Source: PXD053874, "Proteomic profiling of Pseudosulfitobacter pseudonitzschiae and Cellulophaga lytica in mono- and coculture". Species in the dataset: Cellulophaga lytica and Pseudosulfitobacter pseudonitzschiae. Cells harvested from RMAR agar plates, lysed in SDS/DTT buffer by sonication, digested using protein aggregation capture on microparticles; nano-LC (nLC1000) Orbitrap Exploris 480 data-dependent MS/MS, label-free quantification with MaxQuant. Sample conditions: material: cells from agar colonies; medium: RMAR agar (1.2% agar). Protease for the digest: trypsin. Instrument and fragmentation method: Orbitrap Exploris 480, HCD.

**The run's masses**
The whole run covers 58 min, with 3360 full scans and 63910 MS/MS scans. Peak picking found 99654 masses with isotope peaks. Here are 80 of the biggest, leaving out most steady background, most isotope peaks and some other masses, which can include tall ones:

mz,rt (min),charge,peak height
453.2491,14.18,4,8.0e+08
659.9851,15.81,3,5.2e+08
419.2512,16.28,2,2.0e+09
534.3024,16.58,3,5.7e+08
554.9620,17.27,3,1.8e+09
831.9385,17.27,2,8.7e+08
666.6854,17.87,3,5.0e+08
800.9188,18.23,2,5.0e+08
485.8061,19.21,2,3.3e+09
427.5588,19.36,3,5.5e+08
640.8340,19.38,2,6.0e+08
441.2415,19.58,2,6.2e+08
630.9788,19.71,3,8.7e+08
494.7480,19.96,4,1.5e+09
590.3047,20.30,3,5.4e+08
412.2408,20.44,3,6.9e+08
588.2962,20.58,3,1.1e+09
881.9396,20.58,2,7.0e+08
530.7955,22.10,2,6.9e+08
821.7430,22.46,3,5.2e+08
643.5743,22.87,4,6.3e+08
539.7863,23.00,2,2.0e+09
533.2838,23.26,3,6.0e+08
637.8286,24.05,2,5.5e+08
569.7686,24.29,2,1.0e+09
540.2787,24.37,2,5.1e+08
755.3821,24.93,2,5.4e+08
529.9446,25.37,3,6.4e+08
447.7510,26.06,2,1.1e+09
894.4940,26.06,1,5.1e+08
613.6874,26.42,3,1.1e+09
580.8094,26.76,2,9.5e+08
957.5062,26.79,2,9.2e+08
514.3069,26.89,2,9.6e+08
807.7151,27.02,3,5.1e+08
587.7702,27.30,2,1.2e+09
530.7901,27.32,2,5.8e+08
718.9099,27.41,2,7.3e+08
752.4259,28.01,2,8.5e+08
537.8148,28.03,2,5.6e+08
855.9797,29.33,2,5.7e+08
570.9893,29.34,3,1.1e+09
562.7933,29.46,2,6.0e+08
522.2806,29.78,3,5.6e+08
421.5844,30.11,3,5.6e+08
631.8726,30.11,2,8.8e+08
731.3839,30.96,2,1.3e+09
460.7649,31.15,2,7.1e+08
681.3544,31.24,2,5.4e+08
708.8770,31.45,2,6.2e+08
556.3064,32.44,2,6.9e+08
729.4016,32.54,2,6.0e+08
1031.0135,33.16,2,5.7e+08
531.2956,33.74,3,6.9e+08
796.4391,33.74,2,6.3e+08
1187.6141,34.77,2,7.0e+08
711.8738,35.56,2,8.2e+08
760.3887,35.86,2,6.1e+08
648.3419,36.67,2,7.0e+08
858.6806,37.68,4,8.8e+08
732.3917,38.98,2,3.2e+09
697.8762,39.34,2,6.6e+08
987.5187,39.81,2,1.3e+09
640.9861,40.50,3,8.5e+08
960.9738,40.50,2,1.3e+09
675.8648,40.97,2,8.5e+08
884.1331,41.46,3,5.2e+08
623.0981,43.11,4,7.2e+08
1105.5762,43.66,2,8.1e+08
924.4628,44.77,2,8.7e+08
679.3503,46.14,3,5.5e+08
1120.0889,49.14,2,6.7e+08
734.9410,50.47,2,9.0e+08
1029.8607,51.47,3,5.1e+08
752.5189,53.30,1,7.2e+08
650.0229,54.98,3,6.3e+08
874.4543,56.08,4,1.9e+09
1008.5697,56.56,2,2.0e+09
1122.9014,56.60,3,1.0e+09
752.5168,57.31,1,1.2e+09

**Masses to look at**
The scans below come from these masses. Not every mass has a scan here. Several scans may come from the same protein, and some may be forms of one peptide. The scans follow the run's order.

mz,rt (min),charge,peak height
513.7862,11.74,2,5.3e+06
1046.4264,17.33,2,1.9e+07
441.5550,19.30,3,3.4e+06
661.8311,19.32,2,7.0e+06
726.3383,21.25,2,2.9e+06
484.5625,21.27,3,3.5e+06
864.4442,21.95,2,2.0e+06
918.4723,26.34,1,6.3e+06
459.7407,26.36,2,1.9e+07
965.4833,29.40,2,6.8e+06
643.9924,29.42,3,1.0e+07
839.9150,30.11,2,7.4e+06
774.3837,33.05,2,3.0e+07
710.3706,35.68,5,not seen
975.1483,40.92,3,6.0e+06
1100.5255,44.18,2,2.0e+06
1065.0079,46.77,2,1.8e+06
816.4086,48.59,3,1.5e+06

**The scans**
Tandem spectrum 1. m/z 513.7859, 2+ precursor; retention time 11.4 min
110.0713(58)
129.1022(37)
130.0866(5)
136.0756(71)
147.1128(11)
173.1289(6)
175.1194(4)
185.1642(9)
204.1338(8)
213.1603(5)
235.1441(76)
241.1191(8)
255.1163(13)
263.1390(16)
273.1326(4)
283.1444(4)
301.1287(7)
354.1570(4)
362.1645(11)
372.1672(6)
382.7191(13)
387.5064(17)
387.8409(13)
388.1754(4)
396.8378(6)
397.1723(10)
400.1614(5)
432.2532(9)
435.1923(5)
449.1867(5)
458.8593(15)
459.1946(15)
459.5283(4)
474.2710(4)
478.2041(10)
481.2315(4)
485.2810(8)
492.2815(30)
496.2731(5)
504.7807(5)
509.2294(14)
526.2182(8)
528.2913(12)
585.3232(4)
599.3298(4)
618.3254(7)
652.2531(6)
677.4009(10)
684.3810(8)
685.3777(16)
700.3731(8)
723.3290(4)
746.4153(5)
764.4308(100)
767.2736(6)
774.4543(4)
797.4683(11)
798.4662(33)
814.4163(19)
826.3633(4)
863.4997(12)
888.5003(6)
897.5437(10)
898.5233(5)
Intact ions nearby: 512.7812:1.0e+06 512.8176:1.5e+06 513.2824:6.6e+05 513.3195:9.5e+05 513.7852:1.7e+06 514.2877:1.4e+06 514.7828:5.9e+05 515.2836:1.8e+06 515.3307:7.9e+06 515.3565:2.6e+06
Ion assignments: y1 +K 147.11; y4 +PTF 492.28; y6 +GK 677.40; y7 +S 764.43; y7^2 382.72; y8 +V 863.50; y8^2 432.25; b2 +YV 263.14; y1-H2O 129.10; y1-NH3 130.09; y4-H2O 474.27; y7-H2O 746.42; a2 235.14; prec-H2O^2 504.78; imm Y 136.08
Sequence: YVSGKPTFK 0.99
Source protein: Glycoside hydrolase 15-related protein (Celly_2541, F0RIL4)

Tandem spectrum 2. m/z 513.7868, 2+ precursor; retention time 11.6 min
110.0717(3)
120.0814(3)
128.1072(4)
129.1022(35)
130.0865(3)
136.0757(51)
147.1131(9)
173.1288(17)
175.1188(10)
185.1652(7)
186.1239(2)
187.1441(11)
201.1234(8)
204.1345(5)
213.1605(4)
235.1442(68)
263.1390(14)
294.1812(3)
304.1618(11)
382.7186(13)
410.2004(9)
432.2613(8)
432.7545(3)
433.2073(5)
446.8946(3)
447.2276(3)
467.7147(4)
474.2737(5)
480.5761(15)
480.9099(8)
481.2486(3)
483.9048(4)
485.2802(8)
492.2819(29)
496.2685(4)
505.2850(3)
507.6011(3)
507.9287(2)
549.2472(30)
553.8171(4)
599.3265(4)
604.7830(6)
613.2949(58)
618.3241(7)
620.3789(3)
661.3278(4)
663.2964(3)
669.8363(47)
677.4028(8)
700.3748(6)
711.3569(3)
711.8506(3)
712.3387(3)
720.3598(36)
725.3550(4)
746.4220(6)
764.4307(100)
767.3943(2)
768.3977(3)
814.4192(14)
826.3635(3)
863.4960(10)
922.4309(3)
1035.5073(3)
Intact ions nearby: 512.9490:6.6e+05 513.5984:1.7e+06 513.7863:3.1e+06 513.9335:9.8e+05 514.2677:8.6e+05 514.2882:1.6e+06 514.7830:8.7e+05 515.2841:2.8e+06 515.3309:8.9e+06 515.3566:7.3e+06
Same precursor as scan 1 and at about the same time. Recurring here: that scan's b2, y1, y4, y6, y7, y7^2 and y8.
Ion assignments: y1 +K 147.11; y2 +F 294.18; y4 +PT 492.28; y5 +K 620.38; y6 +G 677.40; y7 +S 764.43; y7^2 382.72; y8 +V 863.50; b2 +YV 263.14; y1-H2O 129.10; y1-NH3 130.09; y4-H2O 474.27; y7-H2O 746.42; a2 235.14; internal-GK 186.12; imm F 120.08; imm Y 136.08
Sequence: YVSGKPTFK 0.99
Source protein: Glycoside hydrolase 15-related protein (Celly_2541, F0RIL4)

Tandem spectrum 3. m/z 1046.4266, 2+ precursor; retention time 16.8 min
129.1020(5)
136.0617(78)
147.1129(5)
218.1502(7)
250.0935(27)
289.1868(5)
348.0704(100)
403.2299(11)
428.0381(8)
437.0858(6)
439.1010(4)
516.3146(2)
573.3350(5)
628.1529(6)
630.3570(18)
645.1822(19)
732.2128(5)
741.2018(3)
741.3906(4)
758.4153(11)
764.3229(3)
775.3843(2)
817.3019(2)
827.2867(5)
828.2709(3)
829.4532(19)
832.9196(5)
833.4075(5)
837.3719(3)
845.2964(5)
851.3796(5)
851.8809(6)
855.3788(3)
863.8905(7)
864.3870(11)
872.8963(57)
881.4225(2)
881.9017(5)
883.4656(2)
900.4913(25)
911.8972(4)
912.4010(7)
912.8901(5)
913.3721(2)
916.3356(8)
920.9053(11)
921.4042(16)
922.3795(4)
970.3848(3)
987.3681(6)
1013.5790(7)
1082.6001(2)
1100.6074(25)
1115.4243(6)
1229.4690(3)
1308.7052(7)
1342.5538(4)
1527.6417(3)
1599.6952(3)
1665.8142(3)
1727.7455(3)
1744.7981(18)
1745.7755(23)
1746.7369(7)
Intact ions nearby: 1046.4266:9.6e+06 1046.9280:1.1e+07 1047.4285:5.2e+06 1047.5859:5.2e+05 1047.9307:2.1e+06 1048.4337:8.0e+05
Ion assignments: y15 1746.74; y13-H2O 1527.64; y13-H2O^2 764.32
Sequence: TDESNDWYSQEAATFGDR 0.60
Source protein: Transcriptional repressor DicA (SULPSESMR1_00770, A0A221JXX6, Pseudosulfitobacter pseudonitzschiae), if the peptide is right

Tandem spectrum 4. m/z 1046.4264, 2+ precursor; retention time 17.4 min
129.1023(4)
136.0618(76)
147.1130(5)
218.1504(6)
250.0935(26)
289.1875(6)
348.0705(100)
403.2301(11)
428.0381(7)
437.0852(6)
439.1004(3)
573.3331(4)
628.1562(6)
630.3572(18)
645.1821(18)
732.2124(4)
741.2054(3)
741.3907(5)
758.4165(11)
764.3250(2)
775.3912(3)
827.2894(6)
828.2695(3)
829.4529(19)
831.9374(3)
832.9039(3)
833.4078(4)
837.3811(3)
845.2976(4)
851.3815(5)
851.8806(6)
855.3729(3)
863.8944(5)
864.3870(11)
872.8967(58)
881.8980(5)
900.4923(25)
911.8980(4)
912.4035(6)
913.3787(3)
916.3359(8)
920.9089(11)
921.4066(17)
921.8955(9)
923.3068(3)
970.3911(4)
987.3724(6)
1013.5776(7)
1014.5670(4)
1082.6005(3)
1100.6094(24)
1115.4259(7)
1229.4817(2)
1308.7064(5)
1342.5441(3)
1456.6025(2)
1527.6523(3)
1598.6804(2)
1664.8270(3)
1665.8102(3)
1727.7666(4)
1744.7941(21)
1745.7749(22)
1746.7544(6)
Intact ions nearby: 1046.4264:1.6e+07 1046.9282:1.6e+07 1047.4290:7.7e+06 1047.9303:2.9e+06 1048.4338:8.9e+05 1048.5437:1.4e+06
Ion assignments: y15 1746.75; y13-H2O 1527.65; y13-H2O^2 764.33
Sequence: TDESNDWYSQEAATFGDR 0.60
Source protein: Transcriptional repressor DicA (SULPSESMR1_00770, A0A221JXX6, Pseudosulfitobacter pseudonitzschiae), if the peptide is right

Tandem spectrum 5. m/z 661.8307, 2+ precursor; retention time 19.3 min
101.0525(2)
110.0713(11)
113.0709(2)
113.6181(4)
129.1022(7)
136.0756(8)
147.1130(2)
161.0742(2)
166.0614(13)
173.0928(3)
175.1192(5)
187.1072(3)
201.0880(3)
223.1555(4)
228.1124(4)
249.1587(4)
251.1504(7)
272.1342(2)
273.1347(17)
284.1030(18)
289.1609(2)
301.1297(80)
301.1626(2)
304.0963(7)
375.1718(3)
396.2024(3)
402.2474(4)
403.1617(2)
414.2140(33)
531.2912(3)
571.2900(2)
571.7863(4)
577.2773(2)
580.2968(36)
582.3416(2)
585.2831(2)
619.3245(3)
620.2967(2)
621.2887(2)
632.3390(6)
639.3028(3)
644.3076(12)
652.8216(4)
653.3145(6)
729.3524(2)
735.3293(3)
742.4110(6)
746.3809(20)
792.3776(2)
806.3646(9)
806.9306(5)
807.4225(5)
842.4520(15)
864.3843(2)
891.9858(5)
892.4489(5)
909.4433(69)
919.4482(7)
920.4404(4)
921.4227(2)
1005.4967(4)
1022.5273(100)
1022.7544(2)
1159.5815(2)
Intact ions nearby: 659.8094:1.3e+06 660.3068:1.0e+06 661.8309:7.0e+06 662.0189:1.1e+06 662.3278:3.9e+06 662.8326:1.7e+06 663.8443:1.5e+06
Ion assignments: y1 +R 175.12; y2 +N 289.16; y3 +I 402.25; y4 +E 531.29; y5 +T 632.34; y6 +N 746.38; y7 +Y 909.44; y8 +L 1022.53; y9 +H 1159.58; y9^2 580.30; b2 +YH 301.13; b3 +L 414.21; b4 +Y 577.28; y2-NH3 272.13; y6-NH3 729.35; y8-NH3 1005.50; y9-H2O^2 571.29; y9-NH3^2 571.79; b3-H2O 396.20; a2 273.13; prec-H2O^2 652.82; prec-NH3^2 653.31; internal-HL-CO 223.16; internal-HL 251.15; imm H 110.07; imm Y 136.08
Sequence: YHLYNTEINR 0.99
Source protein: Glycoside hydrolase 15-related protein (Celly_2541, F0RIL4)

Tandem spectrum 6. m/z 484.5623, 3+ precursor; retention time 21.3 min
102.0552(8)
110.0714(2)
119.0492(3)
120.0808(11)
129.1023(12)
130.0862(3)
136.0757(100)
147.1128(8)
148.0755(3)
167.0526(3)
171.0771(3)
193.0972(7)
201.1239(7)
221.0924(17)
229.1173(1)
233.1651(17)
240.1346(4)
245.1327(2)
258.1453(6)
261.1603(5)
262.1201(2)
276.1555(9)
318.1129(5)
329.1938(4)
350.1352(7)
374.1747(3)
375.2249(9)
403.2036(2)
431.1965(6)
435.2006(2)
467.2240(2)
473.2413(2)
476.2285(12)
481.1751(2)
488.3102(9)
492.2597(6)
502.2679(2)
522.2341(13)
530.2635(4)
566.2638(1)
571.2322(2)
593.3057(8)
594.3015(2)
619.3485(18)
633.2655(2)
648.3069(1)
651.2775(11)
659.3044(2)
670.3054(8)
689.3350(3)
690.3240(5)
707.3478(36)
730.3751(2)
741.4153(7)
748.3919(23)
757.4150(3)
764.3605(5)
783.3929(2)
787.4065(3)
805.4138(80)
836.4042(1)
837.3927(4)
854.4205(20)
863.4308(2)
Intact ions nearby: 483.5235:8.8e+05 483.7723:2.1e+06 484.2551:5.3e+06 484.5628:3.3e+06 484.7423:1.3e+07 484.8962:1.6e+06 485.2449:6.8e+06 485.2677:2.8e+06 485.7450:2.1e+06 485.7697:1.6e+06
Ion assignments: y3 +MRE 435.20; y4 +S 522.23; y5 +E 651.28; y6 +L 764.36; y7 +V 863.43; y5-H2O 633.27; y6-NH3^2 374.17; b5-H2O 571.23; b6-H2O 670.31; b7-H2O 783.39; a1 102.06
Sequence: ESDEKVLESMRE 0.90
Source protein: Glycoside hydrolase 15-related protein (Celly_2541, F0RIL4)
Probable co-eluting peptide: YGEMLVEK [z=2] - y1 147.11; b2 221.09; y2 276.16; b3 350.14; y3 375.22; b4 481.18; y4 488.31; y5 619.35; y6 748.39; y7 805.41

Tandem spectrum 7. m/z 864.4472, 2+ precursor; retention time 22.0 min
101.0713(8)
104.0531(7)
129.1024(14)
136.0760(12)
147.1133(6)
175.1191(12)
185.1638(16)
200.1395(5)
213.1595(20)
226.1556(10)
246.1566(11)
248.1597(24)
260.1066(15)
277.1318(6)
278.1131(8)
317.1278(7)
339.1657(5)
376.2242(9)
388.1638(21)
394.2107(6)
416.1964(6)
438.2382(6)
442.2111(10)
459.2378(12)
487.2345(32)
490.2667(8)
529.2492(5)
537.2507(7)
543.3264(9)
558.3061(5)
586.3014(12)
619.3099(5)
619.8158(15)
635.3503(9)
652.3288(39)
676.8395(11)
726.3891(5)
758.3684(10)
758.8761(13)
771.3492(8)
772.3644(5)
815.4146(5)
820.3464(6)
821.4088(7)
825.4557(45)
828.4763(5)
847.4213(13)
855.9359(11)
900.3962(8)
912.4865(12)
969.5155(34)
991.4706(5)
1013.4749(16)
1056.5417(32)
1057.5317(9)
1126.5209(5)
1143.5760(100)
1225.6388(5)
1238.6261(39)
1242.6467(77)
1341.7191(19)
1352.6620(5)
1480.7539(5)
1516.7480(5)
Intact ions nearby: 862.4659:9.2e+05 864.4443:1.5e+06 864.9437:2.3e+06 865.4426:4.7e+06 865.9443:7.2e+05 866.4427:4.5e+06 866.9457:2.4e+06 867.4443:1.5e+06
Ion assignments: y1 +K 147.11; y2 +T 248.16; y5 +SSD 537.25; y7 +YA 771.35; y8 +E 900.40; y9 +L 1013.47; y11 +PK 1238.63; y11^2 619.82; y12 +N 1352.66; y12^2 676.84; y13^2 +Y 758.37; b2 +VL 213.16; b3 +Y 376.22; b4 +N 490.27; y1-H2O 129.10; a2 185.16; prec-NH3^2 855.94; imm Y 136.08; y13^2+i 758.88
Sequence: VLYNPKLEYASSDTK 0.99
Source protein: Glycoside hydrolase 15-related protein (Celly_2541, F0RIL4)

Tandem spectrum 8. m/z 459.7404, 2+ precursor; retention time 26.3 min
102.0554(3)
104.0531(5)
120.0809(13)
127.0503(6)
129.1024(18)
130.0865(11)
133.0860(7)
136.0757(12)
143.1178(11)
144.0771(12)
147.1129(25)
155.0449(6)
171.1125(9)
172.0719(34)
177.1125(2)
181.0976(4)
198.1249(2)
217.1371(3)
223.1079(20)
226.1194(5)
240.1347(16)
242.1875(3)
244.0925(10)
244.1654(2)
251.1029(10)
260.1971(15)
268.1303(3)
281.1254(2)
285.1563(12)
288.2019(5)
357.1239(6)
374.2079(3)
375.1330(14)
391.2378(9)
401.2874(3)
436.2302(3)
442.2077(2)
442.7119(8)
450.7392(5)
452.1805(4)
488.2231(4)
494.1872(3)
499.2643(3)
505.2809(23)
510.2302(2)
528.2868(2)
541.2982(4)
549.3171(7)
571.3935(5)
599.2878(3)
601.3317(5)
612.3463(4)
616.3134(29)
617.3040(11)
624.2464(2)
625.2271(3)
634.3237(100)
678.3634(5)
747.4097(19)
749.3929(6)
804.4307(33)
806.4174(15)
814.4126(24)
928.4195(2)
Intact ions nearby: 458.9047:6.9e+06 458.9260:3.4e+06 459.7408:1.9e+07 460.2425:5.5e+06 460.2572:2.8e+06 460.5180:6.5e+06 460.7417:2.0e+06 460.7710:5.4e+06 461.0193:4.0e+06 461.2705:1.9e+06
Ion assignments: y1 +K 147.11; y2 +L 260.20; y3 +M 391.24; y4 +N 505.28; y5 +E 634.32; y6 +I 747.41; y6^2 374.21; y7 +G 804.43; b2 +NG 172.07; b3 +I 285.16; y1-H2O 129.10; y1-NH3 130.09; y2-H2O 242.19; y5-H2O 616.31; b2-NH3 155.04; b3-NH3 268.13; b5-H2O 510.23; a2 144.08; prec-H2O^2 450.74; internal-GI-CO 143.12; internal-GI 171.11; internal-EN 244.09; internal-ENM-H2O 357.12; internal-ENM 375.13; imm E 102.06; imm M 104.05
Sequence: NGIENMLK 0.99
Source protein: Nitrogen-fixing NifU domain-containing protein (Celly_1898, F0RCM4)

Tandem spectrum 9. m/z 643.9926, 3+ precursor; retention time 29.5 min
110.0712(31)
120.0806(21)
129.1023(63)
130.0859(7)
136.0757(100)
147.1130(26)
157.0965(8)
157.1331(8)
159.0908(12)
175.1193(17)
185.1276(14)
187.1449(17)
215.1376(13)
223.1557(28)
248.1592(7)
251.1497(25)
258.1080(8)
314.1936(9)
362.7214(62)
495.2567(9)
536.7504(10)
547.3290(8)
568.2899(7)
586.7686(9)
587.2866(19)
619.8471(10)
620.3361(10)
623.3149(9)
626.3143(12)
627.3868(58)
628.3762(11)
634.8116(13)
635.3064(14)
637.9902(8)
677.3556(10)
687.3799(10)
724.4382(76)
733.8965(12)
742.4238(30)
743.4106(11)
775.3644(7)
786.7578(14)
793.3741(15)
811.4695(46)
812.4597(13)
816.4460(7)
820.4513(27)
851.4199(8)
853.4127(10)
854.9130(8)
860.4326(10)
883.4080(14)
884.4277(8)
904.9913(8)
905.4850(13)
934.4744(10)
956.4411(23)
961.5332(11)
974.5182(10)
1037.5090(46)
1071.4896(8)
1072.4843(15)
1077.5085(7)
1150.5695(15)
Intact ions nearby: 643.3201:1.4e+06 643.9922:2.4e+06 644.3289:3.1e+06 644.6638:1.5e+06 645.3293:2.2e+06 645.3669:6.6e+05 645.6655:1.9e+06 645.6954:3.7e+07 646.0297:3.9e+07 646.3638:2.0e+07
Ion assignments: y1 +R 175.12; y5 627.39; y5^2 314.19; y6 +P 724.44; y6^2 362.72; y7 +S 811.47; b7 793.37; b8 +Y 956.44; b7-H2O 775.36; prec-H2O^3 637.99; imm Y 136.08
Sequence: YKLEDGSYYSPPEIIR 0.90
Source protein: Glycoside hydrolase 15-related protein (Celly_2541, F0RIL4)

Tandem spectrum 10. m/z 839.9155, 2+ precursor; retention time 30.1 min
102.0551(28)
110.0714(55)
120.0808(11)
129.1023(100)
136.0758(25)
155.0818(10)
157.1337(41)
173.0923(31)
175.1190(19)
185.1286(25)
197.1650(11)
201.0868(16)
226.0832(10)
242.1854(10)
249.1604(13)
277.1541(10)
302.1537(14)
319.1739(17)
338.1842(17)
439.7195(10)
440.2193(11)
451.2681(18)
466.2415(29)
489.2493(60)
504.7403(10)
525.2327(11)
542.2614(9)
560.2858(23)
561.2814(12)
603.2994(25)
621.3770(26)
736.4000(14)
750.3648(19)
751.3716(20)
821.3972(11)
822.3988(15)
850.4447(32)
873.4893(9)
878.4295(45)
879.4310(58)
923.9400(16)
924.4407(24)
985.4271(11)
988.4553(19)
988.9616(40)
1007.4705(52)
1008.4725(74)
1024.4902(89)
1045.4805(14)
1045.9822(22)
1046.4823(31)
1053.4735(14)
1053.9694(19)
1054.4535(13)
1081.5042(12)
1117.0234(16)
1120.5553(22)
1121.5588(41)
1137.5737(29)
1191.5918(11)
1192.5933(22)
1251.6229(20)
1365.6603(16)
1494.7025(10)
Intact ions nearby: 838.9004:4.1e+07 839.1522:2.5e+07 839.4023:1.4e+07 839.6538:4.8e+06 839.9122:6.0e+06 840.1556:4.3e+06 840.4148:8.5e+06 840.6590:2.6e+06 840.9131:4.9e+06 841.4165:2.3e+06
Ion assignments: y1 +R 175.12; y2 +Y 338.18; y3 +L 451.27; y5 +GL 621.38; y6 +D 736.40; y7 +N 850.44; y8 +C[+71.0371] 1024.49; y9 +L 1137.57; y10 +N 1251.62; y11 +N 1365.66; y12 +E 1494.70; b2 +AI 185.13; b5 +ENN 542.26; y8-NH3 1007.47; y9-NH3 1120.56; y9-H2O^2 560.29; b5-NH3 525.23; a2 157.13; imm E 102.06; imm Y 136.08
Sequence: AIENNLC[+71.0371]NDGLLYR 0.90
Source protein: Glycoside hydrolase 15-related protein (Celly_2541, F0RIL4)

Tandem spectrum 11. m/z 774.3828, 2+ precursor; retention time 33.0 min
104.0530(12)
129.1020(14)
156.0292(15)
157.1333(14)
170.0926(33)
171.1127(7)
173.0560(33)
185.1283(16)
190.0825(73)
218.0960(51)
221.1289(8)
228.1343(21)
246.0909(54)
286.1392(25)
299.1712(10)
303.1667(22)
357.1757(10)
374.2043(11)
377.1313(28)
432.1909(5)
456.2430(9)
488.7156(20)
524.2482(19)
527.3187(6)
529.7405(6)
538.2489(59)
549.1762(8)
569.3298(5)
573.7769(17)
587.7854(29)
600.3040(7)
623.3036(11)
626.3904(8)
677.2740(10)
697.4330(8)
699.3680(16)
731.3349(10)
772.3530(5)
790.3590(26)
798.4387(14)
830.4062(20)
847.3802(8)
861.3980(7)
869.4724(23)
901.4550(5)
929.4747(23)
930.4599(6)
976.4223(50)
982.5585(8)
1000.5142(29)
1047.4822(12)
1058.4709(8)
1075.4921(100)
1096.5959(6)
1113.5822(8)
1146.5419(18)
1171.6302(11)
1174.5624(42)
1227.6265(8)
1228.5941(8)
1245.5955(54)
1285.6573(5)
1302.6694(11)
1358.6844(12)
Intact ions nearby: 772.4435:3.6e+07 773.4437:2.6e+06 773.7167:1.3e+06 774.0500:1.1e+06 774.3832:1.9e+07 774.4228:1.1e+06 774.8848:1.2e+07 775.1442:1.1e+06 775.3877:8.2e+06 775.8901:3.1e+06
Ion assignments: y2 +NG 190.08; y3 +L 303.17; y4 +A 374.20; y12 1171.63; y13 +M 1302.67; b2 +NM 246.09; b3 +M 377.13; b5 +GD 549.18; b6 +K 677.27; b7 +I 790.36; b8 +G 847.38; b9 +E 976.42; b9^2 488.72; b10 +V 1075.49; b10^2 538.25; b11 +V 1174.56; b11^2 587.79; b12 +A 1245.60; b12^2 623.30; b13 +L 1358.68; y2-NH3 173.06; y3-NH3 286.14; y4-NH3 357.18; y5-NH3 456.24; y10-NH3 982.56; y11-H2O 1096.60; y13-NH3 1285.66; b7-H2O 772.35; b10-NH3 1058.47; b10-NH3^2 529.74; a2 218.10; internal-AL-CO 157.13; internal-IG 171.11; internal-AL 185.13; internal-LN 228.13; internal-ALN 299.17; internal-MGDK 432.19; imm M 104.05
Sequence: NMMGDKIGEVVALNG 0.99
Source protein: Nitrogen-fixing NifU domain-containing protein (Celly_1898, F0RCM4)

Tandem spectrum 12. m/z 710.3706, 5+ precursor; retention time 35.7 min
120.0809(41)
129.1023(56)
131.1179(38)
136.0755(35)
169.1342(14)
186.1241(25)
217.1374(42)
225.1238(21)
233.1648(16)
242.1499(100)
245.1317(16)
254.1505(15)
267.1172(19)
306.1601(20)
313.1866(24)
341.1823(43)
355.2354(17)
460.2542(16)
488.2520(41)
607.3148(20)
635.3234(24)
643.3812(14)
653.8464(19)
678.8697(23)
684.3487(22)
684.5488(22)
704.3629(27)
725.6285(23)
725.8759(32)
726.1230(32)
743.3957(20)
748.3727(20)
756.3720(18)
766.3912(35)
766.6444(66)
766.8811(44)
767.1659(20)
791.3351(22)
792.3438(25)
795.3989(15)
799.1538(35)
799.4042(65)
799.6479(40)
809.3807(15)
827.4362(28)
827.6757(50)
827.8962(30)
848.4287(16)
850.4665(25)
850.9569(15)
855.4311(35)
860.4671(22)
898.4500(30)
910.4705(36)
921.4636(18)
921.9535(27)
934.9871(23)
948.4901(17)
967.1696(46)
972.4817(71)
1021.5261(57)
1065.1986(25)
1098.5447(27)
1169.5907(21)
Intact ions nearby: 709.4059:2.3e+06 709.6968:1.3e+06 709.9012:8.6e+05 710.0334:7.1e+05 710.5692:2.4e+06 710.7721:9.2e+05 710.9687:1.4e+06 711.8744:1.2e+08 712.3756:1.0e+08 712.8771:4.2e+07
Ion assignments: y3^2 +PVR 186.12; y6 +GSK 643.38; y12^2 678.87; y13^2 +E 743.40; y15^2 +TL 850.47; y24^3 910.47; y26^3 +GI 967.17; y27^3 +Y 1021.53; y28^3 +M 1065.20; b2 +LQ 242.15; b3 +I 355.24; y6-H2O^2 313.19; b2-NH3 225.12; b9-H2O 972.48; imm Y 136.08
Sequence: LQIMYGINGEKELTEETLEHLDGYKGSKPVR 0.90
Source protein: Glycoside hydrolase 15-related protein (Celly_2541, F0RIL4)

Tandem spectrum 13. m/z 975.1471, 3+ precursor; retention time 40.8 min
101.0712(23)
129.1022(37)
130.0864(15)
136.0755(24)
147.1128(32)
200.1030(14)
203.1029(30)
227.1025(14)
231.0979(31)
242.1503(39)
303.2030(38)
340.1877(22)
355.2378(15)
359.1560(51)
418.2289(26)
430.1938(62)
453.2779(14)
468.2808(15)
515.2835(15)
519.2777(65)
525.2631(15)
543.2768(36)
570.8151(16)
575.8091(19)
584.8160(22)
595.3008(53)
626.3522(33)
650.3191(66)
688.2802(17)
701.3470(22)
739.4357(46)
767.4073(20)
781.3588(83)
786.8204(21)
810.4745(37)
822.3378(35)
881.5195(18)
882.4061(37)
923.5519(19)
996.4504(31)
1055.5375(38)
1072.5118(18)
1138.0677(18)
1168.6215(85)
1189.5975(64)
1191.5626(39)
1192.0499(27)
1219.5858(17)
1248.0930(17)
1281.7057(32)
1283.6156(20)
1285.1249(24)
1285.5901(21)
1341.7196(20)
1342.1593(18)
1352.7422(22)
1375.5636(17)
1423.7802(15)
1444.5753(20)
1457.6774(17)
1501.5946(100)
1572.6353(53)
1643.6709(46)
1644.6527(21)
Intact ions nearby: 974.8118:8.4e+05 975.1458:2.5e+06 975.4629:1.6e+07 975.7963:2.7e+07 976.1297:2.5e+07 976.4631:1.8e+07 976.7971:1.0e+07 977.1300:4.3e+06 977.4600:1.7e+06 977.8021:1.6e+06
Ion assignments: y1 +K 147.11; y5 595.30; y20^2 1138.07; y21^2 +Y 1219.59; y22^2 +M 1285.12; b2 +LQ 242.15; b3 +I 355.24; y1-H2O 129.10; y1-NH3 130.09; imm Q 101.07; imm Y 136.08
Sequence: LQIMYGINGEKELTEETLEHLDGYK 0.75
Source protein: Glycoside hydrolase 15-related protein (Celly_2541, F0RIL4), if the peptide is right

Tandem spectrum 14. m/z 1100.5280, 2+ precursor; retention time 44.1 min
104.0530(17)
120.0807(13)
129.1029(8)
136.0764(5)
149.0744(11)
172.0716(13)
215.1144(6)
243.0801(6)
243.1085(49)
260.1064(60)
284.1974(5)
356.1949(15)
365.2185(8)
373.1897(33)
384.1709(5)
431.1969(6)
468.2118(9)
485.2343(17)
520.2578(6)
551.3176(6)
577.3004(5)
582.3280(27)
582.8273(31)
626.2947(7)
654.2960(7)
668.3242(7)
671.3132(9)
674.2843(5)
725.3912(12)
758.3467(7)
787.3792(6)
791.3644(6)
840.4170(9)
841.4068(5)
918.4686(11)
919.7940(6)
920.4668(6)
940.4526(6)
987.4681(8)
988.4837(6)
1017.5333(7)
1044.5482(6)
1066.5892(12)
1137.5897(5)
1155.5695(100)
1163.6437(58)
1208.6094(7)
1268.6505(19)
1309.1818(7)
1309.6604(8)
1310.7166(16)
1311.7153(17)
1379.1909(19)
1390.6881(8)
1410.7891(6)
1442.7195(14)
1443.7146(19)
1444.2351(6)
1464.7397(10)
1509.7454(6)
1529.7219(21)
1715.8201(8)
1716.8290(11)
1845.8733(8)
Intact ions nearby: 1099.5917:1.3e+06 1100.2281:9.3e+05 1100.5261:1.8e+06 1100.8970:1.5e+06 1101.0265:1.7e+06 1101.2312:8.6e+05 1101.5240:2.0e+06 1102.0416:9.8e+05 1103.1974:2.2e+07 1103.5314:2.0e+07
Ion assignments: y3 +FAK 365.22; y5 +SV 551.32; y7 +SS 725.39; y8 +D 840.42; y9 +F 987.47; y11 +PA 1155.57; y12 +L 1268.65; y14 +SC[+71.0371] 1529.72; y15 +W 1715.82; b2 +NG 172.07; b3 +A 243.11; b4 +I 356.19; b5 +E 485.23; b6 +W 671.31; b7 +S 758.35; y1-H2O 129.10; b5-NH3 468.21; b6-NH3 654.30; a3 215.11; imm F 120.08; y15+i 1716.83
Sequence: NGAIEWSC[+71.0371]LPAFDSSSVFAK 0.90
Source protein: Glycoside hydrolase 15-related protein (Celly_2541, F0RIL4)

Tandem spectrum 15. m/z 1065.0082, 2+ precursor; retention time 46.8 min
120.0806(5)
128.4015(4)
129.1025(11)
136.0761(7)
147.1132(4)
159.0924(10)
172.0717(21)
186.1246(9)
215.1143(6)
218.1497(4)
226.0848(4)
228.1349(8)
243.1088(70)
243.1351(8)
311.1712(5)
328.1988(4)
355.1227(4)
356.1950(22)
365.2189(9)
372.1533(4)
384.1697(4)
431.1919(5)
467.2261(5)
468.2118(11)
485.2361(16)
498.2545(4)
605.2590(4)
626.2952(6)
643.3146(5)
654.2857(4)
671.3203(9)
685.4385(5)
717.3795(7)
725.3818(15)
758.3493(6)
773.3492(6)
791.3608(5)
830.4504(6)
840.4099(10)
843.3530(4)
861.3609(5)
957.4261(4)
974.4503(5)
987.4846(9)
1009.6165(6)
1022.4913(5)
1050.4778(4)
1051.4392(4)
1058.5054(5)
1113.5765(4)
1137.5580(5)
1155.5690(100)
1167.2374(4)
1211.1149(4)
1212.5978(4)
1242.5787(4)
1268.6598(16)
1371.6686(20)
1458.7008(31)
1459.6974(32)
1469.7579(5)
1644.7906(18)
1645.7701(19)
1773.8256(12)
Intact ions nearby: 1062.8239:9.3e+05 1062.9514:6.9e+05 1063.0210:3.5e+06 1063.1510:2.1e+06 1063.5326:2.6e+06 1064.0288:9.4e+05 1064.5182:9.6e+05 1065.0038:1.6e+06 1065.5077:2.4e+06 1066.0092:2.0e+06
Relative to scan 14, the neutral mass is about 71.04 Da lighter. Recurring here: that scan's b6, b7, y3, y7, y8, y9, y11 and y12. Moved by the same mass: that scan's y14 to 1458.70, y15 to 1644.79.
Ion assignments: y1 +K 147.11; y2 +A 218.15; y3 +F 365.22; y7 725.38; y8 +D 840.41; y9 +F 987.48; y10 +A 1058.51; y11 +P 1155.57; y12 +L 1268.66; y13 +C 1371.67; y14 +S 1458.70; y15 +W 1644.79; y16 +E 1773.83; b2 +NG 172.07; b3 +A 243.11; b4 +I 356.20; b5 +E 485.24; b6 +W 671.32; b7 +S 758.35; b8 +C 861.36; b9 +L 974.45; y1-H2O 129.10; y11-H2O 1137.56; b3-NH3 226.08; b5-H2O 467.23; b5-NH3 468.21; b6-NH3 654.29; b8-H2O 843.35; b9-NH3 957.43; a3 215.11; a4 328.20; internal-IE 243.14; internal-PAFD 431.19; internal-PAFDSS 605.26; imm F 120.08; imm W 159.09; y14+i 1459.70
Sequence: NGAIEWSCLPAFDSSSVFAK 0.90
Source protein: Glycoside hydrolase 15-related protein (Celly_2541, F0RIL4)

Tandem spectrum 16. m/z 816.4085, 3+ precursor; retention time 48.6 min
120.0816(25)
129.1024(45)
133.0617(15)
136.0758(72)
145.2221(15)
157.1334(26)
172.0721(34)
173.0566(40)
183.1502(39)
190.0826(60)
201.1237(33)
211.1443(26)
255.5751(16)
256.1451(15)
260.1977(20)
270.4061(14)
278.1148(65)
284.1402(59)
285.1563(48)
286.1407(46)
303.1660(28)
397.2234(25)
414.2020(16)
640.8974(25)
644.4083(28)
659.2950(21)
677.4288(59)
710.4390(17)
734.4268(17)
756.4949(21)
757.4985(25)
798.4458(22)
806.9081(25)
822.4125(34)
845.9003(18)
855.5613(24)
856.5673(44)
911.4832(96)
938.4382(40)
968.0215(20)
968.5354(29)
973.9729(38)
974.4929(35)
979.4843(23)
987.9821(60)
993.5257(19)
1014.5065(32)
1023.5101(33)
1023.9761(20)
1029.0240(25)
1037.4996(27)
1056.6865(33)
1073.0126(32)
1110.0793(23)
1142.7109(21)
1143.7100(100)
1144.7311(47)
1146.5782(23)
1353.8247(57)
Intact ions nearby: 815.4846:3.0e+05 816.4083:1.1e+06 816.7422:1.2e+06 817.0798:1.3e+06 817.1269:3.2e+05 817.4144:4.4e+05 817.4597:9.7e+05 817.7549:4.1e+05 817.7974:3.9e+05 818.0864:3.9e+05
Compared with scan 11, this peptide measures about 899.45 Da heavier. Shared peaks include scan 11's y2 and y3. Shifted by that mass, divided by the ion's charge: scan 11's b9^2 to 938.44 (b17^2 here), b10^2 to 987.98 (b18^2 here), b11^2 to 1037.50 (b19^2 here), b12^2 to 1073.01 (b20^2 here).
Ion assignments: y2 +NG 190.08; y3 +L 303.17; b2 +NG 172.07; b3 +I 285.16; b4 +E 414.20; b9 1014.51; b17^2 938.44; b18^2 +V 987.98; b19^2 +V 1037.50; b20^2 +A 1073.01; y2-NH3 173.06; y3-NH3 286.14
Sequence: NGIENMLKNMMGDKIGEVVALNG 0.90
Source protein: Nitrogen-fixing NifU domain-containing protein (Celly_1898, F0RCM4)

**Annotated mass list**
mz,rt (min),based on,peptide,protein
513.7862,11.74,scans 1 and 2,YVSGKPTFK,Glycoside hydrolase 15-related protein (F0RIL4)
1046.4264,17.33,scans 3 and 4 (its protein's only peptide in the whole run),TDESNDWYSQEAATFGDR (uncertain),"Transcriptional repressor DicA (A0A221JXX6), if the peptide is right (rests on one peptide)"
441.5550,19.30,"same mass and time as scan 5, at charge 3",YHLYNTEINR,Glycoside hydrolase 15-related protein (F0RIL4)
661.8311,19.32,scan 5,YHLYNTEINR,Glycoside hydrolase 15-related protein (F0RIL4)
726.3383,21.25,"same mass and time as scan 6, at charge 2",ESDEKVLESMRE,Glycoside hydrolase 15-related protein (F0RIL4)
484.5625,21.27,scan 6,ESDEKVLESMRE,Glycoside hydrolase 15-related protein (F0RIL4)
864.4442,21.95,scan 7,VLYNPKLEYASSDTK,Glycoside hydrolase 15-related protein (F0RIL4)
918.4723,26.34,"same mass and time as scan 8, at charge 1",NGIENMLK,Nitrogen-fixing NifU domain-containing protein (F0RCM4)
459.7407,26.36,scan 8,NGIENMLK,Nitrogen-fixing NifU domain-containing protein (F0RCM4)
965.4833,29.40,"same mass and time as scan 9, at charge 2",YKLEDGSYYSPPEIIR,Glycoside hydrolase 15-related protein (F0RIL4)
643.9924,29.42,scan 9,YKLEDGSYYSPPEIIR,Glycoside hydrolase 15-related protein (F0RIL4)
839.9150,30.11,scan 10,AIENNLC[+71.0371]NDGLLYR,Glycoside hydrolase 15-related protein (F0RIL4)
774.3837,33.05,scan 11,NMMGDKIGEVVALNG,Nitrogen-fixing NifU domain-containing protein (F0RCM4)
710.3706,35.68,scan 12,LQIMYGINGEKELTEETLEHLDGYKGSKPVR,Glycoside hydrolase 15-related protein (F0RIL4)
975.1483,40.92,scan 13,LQIMYGINGEKELTEETLEHLDGYK (uncertain),"Glycoside hydrolase 15-related protein (F0RIL4), if the peptide is right"
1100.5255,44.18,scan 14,NGAIEWSC[+71.0371]LPAFDSSSVFAK,Glycoside hydrolase 15-related protein (F0RIL4)
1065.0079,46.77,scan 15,NGAIEWSCLPAFDSSSVFAK,Glycoside hydrolase 15-related protein (F0RIL4)
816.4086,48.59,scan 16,NGIENMLKNMMGDKIGEVVALNG,Nitrogen-fixing NifU domain-containing protein (F0RCM4)

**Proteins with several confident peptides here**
- Scans 1, 2, 5, 6, 7, 9, 10, 12, 14 and 15: 8 peptides of Glycoside hydrolase 15-related protein (Celly_2541, F0RIL4). These scans cover residues 21-40, 91-106, 110-133, 215-224, 302-332, 490-503 and 589-600 of its 600 residues. Scan 13 may belong here too.
- Scans 8, 11 and 16: 3 peptides of Nitrogen-fixing NifU domain-containing protein (Celly_1898, F0RCM4). These scans cover residues 278-300 of its 300 residues.